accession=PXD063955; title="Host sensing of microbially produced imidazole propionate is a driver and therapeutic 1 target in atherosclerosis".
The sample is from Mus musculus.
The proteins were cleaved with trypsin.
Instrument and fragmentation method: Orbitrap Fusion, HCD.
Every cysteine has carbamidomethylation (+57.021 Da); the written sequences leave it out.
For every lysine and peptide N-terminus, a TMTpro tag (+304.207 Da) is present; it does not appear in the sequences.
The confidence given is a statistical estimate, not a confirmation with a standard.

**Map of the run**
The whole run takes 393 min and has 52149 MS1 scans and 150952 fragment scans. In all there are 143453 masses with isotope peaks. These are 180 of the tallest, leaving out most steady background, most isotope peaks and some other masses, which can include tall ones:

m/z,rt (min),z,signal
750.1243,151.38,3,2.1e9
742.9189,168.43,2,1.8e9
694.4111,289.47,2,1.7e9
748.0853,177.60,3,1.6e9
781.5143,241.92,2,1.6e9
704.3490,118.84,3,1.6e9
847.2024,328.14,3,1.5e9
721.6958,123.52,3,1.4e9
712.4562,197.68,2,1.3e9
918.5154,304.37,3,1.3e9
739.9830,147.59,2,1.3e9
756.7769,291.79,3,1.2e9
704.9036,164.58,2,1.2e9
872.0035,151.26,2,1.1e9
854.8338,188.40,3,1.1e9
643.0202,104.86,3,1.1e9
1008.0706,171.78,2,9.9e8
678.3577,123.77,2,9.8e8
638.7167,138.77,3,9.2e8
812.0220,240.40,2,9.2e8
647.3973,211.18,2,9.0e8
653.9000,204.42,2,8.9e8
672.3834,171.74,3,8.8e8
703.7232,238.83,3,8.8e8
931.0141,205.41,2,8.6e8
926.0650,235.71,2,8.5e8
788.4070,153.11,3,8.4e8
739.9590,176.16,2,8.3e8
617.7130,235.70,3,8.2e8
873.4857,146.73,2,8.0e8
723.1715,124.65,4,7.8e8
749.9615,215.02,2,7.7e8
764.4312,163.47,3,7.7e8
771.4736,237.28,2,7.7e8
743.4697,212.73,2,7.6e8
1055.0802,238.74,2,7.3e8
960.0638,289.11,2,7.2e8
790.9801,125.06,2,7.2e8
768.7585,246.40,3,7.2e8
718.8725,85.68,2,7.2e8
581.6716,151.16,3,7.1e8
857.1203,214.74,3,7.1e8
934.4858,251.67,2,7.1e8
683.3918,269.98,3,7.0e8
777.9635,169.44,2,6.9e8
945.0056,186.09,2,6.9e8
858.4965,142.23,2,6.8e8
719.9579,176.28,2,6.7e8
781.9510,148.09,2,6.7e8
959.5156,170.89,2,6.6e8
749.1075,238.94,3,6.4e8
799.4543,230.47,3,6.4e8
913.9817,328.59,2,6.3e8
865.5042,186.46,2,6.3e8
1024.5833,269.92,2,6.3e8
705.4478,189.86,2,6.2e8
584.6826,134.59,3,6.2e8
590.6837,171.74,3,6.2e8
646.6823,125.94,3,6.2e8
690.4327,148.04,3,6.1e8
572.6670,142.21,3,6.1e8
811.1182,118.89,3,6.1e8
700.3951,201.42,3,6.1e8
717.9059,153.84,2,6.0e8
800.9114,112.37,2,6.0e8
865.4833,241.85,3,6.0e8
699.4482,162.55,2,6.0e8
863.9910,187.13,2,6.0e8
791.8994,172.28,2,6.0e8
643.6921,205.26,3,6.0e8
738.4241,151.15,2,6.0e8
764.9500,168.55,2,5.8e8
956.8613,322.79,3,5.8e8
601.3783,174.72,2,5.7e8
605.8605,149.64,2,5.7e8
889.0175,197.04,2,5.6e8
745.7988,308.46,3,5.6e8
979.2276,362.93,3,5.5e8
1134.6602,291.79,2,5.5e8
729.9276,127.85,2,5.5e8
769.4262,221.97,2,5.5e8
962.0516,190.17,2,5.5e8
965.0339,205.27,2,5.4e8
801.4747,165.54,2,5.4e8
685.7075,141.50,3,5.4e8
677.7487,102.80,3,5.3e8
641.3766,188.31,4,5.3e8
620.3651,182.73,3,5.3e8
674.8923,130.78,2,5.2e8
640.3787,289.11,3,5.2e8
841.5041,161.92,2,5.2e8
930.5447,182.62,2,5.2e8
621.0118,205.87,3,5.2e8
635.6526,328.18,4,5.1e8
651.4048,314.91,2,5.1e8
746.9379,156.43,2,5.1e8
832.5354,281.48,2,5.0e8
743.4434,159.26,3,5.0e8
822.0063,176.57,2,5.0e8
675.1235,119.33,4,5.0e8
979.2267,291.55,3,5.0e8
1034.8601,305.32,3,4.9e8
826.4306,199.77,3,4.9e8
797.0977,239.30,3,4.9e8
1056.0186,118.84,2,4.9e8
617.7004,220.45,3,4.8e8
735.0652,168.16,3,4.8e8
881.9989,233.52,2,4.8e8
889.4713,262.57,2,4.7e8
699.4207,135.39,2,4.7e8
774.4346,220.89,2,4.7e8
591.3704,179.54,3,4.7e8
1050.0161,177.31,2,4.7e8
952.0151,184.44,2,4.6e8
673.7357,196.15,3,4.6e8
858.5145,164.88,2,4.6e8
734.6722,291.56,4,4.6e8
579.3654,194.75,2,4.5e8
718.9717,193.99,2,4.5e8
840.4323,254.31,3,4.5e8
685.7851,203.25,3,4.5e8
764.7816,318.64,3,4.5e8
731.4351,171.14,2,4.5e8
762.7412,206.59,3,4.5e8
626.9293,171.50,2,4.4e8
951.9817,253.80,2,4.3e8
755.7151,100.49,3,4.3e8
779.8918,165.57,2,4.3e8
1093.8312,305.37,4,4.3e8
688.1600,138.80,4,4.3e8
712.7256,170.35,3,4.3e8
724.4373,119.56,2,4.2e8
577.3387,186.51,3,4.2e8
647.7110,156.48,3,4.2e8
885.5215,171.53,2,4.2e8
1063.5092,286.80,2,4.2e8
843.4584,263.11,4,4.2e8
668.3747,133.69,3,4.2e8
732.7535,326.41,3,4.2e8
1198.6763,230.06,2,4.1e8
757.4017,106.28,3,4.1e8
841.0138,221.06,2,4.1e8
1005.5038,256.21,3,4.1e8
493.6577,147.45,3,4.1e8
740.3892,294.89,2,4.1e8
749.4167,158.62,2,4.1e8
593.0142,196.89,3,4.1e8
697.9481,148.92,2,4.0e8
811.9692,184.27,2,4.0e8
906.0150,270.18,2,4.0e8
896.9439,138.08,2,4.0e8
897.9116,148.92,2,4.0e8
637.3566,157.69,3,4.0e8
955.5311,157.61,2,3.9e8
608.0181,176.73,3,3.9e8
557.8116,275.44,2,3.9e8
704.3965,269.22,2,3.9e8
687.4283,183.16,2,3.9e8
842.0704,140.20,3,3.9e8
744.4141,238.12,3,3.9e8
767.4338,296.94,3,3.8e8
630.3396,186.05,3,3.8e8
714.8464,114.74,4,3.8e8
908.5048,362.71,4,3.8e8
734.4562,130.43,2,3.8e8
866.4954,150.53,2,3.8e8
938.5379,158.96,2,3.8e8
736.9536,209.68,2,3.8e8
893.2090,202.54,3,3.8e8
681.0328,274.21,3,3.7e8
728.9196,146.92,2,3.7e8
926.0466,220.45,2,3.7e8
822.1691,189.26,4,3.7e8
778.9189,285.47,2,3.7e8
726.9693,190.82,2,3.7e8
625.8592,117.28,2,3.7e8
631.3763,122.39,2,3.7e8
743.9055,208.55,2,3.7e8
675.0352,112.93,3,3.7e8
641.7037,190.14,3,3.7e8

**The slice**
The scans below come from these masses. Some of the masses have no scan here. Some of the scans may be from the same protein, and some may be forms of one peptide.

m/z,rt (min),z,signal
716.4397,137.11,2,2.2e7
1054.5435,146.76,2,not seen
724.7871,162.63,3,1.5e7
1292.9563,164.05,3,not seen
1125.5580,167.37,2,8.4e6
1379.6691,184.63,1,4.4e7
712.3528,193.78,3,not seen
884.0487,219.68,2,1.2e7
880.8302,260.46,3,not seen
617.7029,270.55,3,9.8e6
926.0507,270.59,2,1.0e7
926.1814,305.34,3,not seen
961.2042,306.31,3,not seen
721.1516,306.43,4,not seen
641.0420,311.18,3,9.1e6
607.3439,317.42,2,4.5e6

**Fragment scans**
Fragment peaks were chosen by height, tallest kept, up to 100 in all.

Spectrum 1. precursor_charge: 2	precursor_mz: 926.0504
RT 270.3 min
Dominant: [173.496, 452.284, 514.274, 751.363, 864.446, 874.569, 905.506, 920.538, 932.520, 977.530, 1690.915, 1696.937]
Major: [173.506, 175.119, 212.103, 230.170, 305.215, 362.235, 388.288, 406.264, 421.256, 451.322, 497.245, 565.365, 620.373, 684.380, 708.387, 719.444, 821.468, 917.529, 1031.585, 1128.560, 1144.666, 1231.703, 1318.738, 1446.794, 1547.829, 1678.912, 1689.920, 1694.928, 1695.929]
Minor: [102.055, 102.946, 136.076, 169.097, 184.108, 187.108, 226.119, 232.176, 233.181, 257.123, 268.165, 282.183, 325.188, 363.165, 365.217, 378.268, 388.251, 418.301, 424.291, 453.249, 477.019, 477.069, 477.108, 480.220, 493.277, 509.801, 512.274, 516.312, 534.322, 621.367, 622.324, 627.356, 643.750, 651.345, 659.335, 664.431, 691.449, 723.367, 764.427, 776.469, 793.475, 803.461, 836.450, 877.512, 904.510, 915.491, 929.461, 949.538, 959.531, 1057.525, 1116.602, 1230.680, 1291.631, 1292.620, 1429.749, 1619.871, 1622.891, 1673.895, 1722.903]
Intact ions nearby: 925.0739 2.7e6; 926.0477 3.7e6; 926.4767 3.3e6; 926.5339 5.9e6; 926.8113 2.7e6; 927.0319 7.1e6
Plausible peptides:
  GMEELIPLVNK (high, 99%)
Peaks accounted for: b5 = 864.446, y5 = 874.569, b6 = 977.530, b4 = 751.363, y1 = 451.322, cleaved tag = 305.215, y2 = 565.365, b1 = 362.235, p-17^2+ = 917.529, y3 = 664.431, b3 = 622.324, a6 = 949.538, a4 = 723.367, b2 = 493.277, a5 = 836.450, immonium E = 102.055
Looks chimeric with: TQSSLVPALTEFVR/2 at m/z 926.53, with y1 = 175.119, y3 = 421.256, b2 = 534.322, y5 = 651.345, b4 = 708.387, y6 = 764.427, b5 = 821.468, b6 = 920.538, y8 = 932.520, y9 = 1031.585, y10 = 1144.666, y11 = 1231.703, y12 = 1318.738, y13 = 1446.794

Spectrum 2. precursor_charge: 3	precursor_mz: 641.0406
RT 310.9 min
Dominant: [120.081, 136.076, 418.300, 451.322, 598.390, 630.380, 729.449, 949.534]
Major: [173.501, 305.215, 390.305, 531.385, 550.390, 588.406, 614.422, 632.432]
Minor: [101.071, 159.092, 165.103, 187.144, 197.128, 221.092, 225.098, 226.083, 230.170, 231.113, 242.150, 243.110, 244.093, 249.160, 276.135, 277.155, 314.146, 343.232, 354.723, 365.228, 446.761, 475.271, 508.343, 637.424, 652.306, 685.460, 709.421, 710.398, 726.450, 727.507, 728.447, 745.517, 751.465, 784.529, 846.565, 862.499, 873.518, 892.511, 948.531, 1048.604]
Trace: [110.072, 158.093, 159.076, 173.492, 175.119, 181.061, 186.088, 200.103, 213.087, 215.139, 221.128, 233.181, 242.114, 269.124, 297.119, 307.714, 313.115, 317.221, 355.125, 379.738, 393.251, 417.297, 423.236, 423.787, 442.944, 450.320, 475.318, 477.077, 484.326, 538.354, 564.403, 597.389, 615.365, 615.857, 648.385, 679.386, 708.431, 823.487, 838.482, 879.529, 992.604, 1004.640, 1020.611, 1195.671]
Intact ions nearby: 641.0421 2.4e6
Plausible peptides:
  LPDVYGVFQFK (high, 99%)
Peaks accounted for: y1 = 451.322, b1 = 418.300, b4 = 729.449, immonium Y = 136.076, y2 = 598.390, b6 = 949.534, b3 = 630.380, immonium F = 120.081, a1 = 390.305, cleaved tag = 305.215, y4 = 873.518, FQ internal = 276.135, y3 = 726.450, b7 = 1048.604, y3-17 = 709.421, immonium Q = 101.071, b5 = 892.511, YG internal = 221.092, PD internal = 213.087, a7 = 1020.611, b8 = 1195.671

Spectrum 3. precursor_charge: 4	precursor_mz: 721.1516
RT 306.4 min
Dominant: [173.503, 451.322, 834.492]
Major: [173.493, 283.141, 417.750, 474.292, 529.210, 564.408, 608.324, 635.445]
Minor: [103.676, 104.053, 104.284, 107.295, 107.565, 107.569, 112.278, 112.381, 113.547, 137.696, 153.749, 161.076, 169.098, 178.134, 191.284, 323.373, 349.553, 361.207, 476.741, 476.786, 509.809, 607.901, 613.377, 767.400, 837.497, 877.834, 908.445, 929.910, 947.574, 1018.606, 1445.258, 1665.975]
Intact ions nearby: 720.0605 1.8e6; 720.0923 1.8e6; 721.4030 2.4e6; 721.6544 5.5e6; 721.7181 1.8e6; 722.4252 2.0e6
Plausible peptides:
  ESSLILAVTPANMDLANSDALK (fairly high, 90%)
Peaks accounted for: y1 = 451.322, b5 = 834.492, y2 = 564.408, b3 = 608.324, PANMD internal = 529.210, y3 = 635.445, PAN internal = 283.141, y5 = 837.497, b6 = 947.574, b7 = 1018.606, immonium M = 104.053

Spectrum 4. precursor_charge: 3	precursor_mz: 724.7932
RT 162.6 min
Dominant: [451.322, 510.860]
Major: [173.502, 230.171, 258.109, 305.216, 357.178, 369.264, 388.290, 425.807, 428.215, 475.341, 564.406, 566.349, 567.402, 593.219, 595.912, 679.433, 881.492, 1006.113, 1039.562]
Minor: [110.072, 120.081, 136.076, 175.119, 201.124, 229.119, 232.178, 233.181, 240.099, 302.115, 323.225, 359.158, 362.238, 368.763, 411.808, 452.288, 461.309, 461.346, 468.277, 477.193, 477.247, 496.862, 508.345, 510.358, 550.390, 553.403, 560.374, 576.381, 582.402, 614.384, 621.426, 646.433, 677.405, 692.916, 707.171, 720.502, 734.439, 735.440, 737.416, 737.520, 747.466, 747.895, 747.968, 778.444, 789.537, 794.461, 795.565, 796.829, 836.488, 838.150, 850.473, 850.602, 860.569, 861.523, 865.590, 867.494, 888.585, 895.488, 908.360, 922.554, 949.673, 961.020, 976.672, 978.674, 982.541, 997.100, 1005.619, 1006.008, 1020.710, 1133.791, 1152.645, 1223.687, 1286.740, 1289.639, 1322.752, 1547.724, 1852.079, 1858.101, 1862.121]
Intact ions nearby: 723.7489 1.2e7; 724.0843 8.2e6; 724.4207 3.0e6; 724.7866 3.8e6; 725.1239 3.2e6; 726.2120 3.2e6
Plausible peptides:
  KIVAIGTSDLDK (fairly high, 90%)
Peaks accounted for: y1 = 451.322, b4^2+ = 510.860, b3^2+ = 475.341, y7 = 1039.562, b2^2+ = 425.807, cleaved tag = 305.216, b5^2+ = 567.402, y3 = 679.433, y2 = 566.349, b6^2+ = 595.912, b1^2+ = 369.264, y5 = 881.492, b9^2+ 13C = 747.968, b4 = 1020.710, y8 = 1152.645, y9 = 1223.687, b9^2+ = 747.466, b1 = 737.520, y4 = 794.461, b7^2+ = 646.433, b3 = 949.673, b2 = 850.602, y10 = 1322.752, b11^2+ = 861.523, y6 = 982.541, b5 = 1133.791, DL-28 internal = 201.124, DL internal = 229.119

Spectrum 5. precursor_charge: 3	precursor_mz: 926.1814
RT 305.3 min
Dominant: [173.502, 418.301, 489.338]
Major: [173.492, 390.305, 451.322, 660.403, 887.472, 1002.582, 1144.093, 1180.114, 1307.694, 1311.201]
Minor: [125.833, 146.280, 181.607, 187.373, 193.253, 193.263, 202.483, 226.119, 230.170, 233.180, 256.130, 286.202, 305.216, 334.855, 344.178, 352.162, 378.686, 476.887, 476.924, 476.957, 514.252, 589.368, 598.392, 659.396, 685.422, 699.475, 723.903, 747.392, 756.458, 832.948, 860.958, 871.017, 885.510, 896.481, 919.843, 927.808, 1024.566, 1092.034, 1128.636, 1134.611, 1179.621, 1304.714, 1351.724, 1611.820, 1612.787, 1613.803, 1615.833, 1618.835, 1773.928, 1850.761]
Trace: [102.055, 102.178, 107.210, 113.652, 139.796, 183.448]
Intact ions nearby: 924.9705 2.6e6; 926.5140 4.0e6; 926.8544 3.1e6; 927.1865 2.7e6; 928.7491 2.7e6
Plausible peptides: not identified

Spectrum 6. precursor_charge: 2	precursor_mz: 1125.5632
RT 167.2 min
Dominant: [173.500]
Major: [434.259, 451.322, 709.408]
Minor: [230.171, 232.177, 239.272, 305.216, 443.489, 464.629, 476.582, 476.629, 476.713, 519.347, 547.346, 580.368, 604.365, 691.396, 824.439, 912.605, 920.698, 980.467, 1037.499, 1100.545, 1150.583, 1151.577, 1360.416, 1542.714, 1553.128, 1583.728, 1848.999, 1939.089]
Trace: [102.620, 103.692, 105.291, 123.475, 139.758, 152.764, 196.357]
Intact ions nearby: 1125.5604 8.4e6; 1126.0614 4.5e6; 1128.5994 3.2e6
Plausible peptides:
  ELGSECGIEFDEEK (high, 99%)
Peaks accounted for: y1 = 451.322, b1 = 434.259, y3 = 709.408, y4 = 824.439, cleaved tag = 305.216, b4 = 691.396, b8 13C = 1151.577, y6 = 1100.545, b2 = 547.346, y2 = 580.368, y10-17 = 1542.714, b3 = 604.365, b7 = 1037.499, b8 = 1150.583, a2 = 519.347, b6 = 980.467

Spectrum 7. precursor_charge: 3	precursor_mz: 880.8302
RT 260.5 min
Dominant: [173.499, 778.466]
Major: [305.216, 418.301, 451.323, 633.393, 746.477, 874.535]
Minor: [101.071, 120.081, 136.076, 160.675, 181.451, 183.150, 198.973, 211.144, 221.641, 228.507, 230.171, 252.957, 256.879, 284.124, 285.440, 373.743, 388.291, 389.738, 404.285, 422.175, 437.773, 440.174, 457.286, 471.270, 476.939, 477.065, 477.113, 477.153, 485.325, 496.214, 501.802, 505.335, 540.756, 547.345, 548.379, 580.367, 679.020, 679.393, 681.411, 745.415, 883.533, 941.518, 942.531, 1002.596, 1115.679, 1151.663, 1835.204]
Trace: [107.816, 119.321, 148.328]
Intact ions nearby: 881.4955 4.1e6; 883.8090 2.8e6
Plausible peptides:
  ISQIQQLNQMPLYPTEK picked at isotope +1 (high, 98%)
Peaks accounted for: y4 = 778.466, y1 = 451.323, b1 = 418.301, b3 = 633.393, b4 = 746.477, cleaved tag = 305.216, b5 = 874.535, immonium Y = 136.076, b6 = 1002.596, y7 = 1151.663, y4^2+ = 389.738, PL-28 internal = 183.150, PL internal = 211.144, b2 = 505.335, b7 = 1115.679, y2 = 580.367, y3 = 681.411, y5^2+ = 471.270, immonium Q = 101.071

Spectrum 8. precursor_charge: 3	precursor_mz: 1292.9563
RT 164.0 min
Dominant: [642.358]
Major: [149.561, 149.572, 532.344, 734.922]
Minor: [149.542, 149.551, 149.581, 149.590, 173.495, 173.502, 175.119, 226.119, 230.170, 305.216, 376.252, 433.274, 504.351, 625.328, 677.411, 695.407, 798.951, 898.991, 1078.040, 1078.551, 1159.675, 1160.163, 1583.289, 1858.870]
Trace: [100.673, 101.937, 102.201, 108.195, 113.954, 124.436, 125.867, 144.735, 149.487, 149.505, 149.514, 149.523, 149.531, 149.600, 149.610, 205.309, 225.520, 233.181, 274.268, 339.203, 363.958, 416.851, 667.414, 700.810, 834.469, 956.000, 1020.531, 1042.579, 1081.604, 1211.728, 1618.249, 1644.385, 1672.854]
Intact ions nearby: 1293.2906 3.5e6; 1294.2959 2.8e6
Plausible peptides:
  AGVYPEKDQAENEDGAQENTFSMDPQLER (high, 99%)
Peaks accounted for: y5 = 642.358, b8^2+ = 734.922, b3 = 532.344, b4 = 695.407, y1 = 175.119, b1 = 376.252, b7^2+ = 677.411, y5-17 = 625.328, a3 = 504.351, b14^2+ = 1078.040, b2 = 433.274, b11^2+ = 898.991, cleaved tag = 305.216, PQ internal = 226.119, b9^2+ = 798.951, PQL internal = 339.203, b24^2+ = 1618.249, b10^2+ = 834.469, b13^2+ = 1020.531, a4 = 667.414

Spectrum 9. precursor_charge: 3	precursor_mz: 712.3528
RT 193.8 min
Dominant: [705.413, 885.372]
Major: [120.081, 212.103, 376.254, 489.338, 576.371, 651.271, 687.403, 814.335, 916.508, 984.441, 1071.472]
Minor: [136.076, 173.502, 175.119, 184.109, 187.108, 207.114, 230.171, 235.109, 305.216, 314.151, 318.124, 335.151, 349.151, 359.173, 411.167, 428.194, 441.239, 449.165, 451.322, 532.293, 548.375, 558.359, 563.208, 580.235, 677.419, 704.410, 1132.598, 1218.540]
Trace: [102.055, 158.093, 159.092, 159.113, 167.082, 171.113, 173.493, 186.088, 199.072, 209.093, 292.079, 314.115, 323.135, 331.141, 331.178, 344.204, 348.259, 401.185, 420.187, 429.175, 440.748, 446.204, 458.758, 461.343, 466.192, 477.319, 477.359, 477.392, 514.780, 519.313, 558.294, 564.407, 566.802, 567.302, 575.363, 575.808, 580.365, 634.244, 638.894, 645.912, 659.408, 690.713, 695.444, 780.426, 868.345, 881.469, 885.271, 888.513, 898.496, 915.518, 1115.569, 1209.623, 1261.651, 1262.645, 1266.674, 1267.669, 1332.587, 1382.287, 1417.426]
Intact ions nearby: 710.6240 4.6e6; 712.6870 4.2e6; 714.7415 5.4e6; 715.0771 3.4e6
Plausible peptides:
  AISEPNFSVAYANMCR picked at isotope +1 (fairly high, 90%)
Peaks accounted for: b4 = 705.413, y7 = 885.372, y6 = 814.335, PN internal = 212.103, immonium F = 120.081, b2 = 489.338, b6 = 916.508, y9 = 1071.472, y5 = 651.271, b3 = 576.371, b1 = 376.254, y8 = 984.441, b4-18 = 687.403, a4 = 677.419, y4 = 580.235, immonium Y = 136.076, y1 = 175.119, y2-17 = 318.124, y10 = 1218.540, b3-18 = 558.359, b8-18 = 1132.598, FS internal = 235.109, y4-17 = 563.208, y3-17 = 449.165, FS-28 internal = 207.114, PNF internal = 359.173, a3 = 548.375, cleaved tag = 305.216, y2 = 335.151, PN-28 internal = 184.109, NFS internal = 349.151, SV internal = 187.108, immonium E = 102.055, a6 = 888.513, b6-18 = 898.496, a1 = 348.259, y3 = 466.192, y7-17 = 868.345, SV-28 internal = 159.113, NFS-18 internal = 331.141, y11 = 1332.587, y1-17 = 158.093, MC internal = 292.079, AN internal = 186.088, AYAN internal = 420.187, y5-17 = 634.244, VA internal = 171.113, a2 = 461.343, PNFS internal = 446.204

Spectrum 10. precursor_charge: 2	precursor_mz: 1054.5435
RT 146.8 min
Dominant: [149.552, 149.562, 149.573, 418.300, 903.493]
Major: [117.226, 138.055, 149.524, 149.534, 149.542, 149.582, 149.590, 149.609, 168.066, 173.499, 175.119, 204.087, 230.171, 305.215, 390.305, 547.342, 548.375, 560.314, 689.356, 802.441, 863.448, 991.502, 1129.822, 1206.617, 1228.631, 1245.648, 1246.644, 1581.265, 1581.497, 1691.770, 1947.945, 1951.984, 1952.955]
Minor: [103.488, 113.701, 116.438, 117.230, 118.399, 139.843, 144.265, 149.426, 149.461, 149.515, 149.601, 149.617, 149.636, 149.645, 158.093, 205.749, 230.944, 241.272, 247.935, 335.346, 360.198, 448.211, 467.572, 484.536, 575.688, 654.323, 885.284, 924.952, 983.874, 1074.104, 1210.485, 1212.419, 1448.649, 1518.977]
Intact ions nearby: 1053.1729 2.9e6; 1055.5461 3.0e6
Plausible peptides:
  IEGSGDQVDTLELSGGAR (high, 99%)
Peaks accounted for: y9 = 903.493, b1 = 418.300, b2 = 547.342, a1 = 390.305, cleaved tag = 305.215, y6 = 560.314, y12 13C = 1246.644, b6 = 863.448, y12 = 1245.648, b7 = 991.502, y12-17 = 1228.631, y8 = 802.441, y7 = 689.356, y1 = 175.119, y4 = 360.198, y1-17 = 158.093

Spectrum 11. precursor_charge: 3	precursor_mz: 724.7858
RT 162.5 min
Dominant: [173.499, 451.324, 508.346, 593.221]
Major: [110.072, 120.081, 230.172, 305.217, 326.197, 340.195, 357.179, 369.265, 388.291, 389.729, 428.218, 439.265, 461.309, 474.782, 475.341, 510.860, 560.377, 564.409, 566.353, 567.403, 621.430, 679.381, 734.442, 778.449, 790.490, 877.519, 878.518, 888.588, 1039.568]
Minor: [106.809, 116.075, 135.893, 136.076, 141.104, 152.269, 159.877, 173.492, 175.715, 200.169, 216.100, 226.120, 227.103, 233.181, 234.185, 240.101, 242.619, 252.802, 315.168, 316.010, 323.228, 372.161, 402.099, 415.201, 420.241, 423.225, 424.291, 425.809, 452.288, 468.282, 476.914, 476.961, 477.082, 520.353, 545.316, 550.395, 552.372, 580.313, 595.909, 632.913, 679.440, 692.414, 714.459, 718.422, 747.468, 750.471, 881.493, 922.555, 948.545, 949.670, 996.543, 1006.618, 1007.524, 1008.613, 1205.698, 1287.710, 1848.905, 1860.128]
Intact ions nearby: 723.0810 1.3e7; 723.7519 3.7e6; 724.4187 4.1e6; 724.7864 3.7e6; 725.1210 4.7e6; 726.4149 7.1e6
Same precursor as scan 4 and at about the same time. The peaks in common include scan 4's b5^2+, b6^2+, b9^2+, y1, y2, y3, y5 and y7.
Plausible peptides:
  KIVAIGTSDLDK (high, 99%)
Peaks accounted for: y1 = 451.324, cleaved tag = 305.217, b4^2+ = 510.860, b3^2+ = 475.341, y7 = 1039.568, b1^2+ = 369.265, y2 = 566.353, b5^2+ = 567.403, y3 = 679.440, b9^2+ = 747.468, b2^2+ = 425.809, y5 = 881.493, b3 = 949.670, y11^2+ = 718.422, b6^2+ = 595.909

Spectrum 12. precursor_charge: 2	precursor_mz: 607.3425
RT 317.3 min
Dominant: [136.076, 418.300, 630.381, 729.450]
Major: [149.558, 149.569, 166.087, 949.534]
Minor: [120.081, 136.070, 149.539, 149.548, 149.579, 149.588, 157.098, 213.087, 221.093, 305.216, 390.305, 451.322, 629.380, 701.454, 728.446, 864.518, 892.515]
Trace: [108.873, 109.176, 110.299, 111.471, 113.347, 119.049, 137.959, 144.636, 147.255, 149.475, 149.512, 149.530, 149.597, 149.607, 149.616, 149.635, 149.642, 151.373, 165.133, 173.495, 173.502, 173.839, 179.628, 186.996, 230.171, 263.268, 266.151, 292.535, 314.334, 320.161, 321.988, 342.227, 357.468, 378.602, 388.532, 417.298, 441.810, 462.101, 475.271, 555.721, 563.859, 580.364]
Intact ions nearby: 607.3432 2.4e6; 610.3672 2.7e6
Compared with scan 2, this peptide measures about 707.43 Da lighter. Recurring here: scan 2's b1, b3, b4, b5 and b6. Moved by the same mass: scan 2's y4 to 166.087 (y1 here).
Plausible peptides:
  LPDVYGVF (high, 98%)
Peaks accounted for: b3 = 630.381, b4 = 729.450, immonium Y = 136.076, b1 = 418.300, b6 = 949.534, y1 = 166.087, a1 = 390.305, b5 = 892.515, immonium F = 120.081, cleaved tag = 305.216, a4 = 701.454, YG internal = 221.093, a5 = 864.518, PD internal = 213.087, GV internal = 157.098, VYG internal = 320.161

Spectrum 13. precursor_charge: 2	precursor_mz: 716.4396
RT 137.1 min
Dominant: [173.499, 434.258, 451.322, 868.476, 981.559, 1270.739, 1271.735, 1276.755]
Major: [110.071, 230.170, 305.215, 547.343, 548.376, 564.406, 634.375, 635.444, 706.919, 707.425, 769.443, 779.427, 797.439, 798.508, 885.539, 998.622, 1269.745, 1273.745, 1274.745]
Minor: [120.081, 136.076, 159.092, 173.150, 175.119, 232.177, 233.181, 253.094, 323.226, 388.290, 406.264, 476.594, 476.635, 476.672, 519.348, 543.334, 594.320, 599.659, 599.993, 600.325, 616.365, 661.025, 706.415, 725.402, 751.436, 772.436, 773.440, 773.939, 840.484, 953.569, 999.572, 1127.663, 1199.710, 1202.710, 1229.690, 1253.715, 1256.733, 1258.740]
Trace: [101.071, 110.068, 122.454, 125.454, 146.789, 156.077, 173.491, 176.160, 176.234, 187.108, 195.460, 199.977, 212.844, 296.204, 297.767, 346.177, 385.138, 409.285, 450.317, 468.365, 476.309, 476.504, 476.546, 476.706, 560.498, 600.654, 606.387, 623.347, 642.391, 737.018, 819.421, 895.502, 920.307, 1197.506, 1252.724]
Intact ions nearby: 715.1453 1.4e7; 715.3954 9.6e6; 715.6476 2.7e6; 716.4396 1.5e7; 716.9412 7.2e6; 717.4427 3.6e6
Plausible peptides:
  EISYAIK (high, 99%)
Peaks accounted for: b5 = 868.476, y1 = 451.322, b1 = 434.258, b6 = 981.559, b4 = 797.439, b3 = 634.375, y3 = 635.444, y5 = 885.539, y2 = 564.406, b2 = 547.343, y6 = 998.622, y4 = 798.508, cleaved tag = 305.215, a4 = 769.443, b4-18 = 779.427, b3-18 = 616.365, a1 = 406.264, a2 = 519.348, a5 = 840.484, a6 = 953.569, immonium Y = 136.076

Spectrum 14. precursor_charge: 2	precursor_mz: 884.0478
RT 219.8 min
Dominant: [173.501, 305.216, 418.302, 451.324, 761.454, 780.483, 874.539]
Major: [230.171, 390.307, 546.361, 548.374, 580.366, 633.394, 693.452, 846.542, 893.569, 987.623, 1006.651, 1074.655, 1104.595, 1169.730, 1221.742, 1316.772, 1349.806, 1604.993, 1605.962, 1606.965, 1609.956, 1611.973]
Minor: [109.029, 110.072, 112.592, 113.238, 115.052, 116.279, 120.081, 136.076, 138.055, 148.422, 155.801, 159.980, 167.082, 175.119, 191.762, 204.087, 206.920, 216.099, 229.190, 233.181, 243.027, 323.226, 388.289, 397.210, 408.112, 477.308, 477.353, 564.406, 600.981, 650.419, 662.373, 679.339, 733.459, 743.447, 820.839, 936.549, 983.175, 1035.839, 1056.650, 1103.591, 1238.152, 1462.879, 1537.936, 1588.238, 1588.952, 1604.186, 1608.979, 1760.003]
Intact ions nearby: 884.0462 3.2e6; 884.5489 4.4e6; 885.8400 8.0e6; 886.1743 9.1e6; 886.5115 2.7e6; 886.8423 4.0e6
Plausible peptides:
  LQSQLLSIEK (low, 50%)
  LQSQLLSLEK (low, 50%)
These differ only by I and L, which have the same mass.
Fragments explained for the first candidate: y1 = 451.324, b5 = 874.539, b1 = 418.302, y4 = 780.483, cleaved tag = 305.216, b4 = 761.454, b2 = 546.361, b6 = 987.623, b7 = 1074.655, y6 = 1006.651, y5 = 893.569, y2 = 580.366, y9 = 1349.806, a1 = 390.307, y3 = 693.452, b3 = 633.394, y8 = 1221.742, a5 = 846.542, b8-18 = 1169.730, b9 = 1316.772, b4-18 = 743.447, QS internal = 216.099, a4 = 733.459, b7-18 = 1056.650

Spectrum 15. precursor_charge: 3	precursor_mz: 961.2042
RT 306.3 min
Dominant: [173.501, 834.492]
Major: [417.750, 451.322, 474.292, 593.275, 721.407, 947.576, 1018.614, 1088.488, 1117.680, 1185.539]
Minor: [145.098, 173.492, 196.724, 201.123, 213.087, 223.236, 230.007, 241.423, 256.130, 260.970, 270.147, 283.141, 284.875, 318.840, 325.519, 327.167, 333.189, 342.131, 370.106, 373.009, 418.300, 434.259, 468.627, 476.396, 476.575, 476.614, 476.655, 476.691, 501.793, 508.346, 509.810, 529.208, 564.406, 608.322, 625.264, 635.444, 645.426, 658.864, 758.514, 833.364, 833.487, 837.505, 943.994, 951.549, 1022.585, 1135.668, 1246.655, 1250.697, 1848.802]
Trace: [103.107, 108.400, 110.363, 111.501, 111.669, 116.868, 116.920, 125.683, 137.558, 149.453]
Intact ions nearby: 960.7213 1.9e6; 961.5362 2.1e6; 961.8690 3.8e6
Same neutral mass as scan 3, in a different charge state and at about the same time. The peaks in common include that scan's b3, b5, b6, b7, y1, y2, y3 and y5.
Plausible peptides:
  ESSLILAVTPANMDLANSDALK (high, 99%)
Peaks accounted for: b5 = 834.492, b4 = 721.407, b6 = 947.576, b7 = 1018.614, y1 = 451.322, b8 = 1117.680, y2 = 564.406, PANMD internal = 529.208, y7 = 1022.585, y6 = 951.549, PAN internal = 283.141, y3 = 635.444, y8 = 1135.668, y5 = 837.505, b3 = 608.322, y9 = 1250.697, b1 = 434.259, TPA internal = 270.147
Looks chimeric with: LGLGIDEDEVTAEEPSAAVPDEIPPLEGDEDASR/4 at m/z 960.72, with y3 = 333.189, b4 = 645.426, b5 = 758.514, y10 = 1088.488, y11 = 1185.539, b9 = 1246.655

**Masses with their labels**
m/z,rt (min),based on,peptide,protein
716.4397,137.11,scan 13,EISYAIK,Dnm2 (or a close relative)
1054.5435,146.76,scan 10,IEGSGDQVDTLELSGGAR,Dnm2
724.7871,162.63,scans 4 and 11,KIVAIGTSDLDK,Gclm
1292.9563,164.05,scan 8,AGVYPEKDQAENEDGAQENTFSMDPQLER,Dnm2
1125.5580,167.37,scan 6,ELGSECGIEFDEEK,Ddost
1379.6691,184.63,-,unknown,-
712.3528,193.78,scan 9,AISEPNFSVAYANMCR picked at isotope +1,Eif4g1
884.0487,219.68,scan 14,LQSQLLSIEK (I or L uncertain),Dnm2 (or a close relative)
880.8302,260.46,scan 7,ISQIQQLNQMPLYPTEK picked at isotope +1,Aqr
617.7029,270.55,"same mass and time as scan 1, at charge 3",GMEELIPLVNK,Dnm2
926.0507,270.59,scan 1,GMEELIPLVNK,Dnm2
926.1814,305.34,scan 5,unknown,-
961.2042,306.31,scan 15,ESSLILAVTPANMDLANSDALK,Dnm2
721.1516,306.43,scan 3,ESSLILAVTPANMDLANSDALK,Dnm2
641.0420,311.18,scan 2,LPDVYGVFQFK,Ddost
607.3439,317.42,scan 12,LPDVYGVF,Ddost

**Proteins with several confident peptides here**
- Scans 1, 3, 8, 10, 13, 14 and 15: 6 peptides of Dynamin-2 (Dnm2, P39054). These scans cover residues 5-15, 167-188, 300-309, 344-361, 387-393 and 623-651 of its 870 residues. 2 of the peptides could also come from a close relative.
- Scans 2, 6 and 12: 3 peptides of Dolichyl-diphosphooligosaccharide--protein glycosyltransferase 48 kDa subunit (Ddost, O54734). These scans cover residues 125-138 and 366-376 of its 441 residues.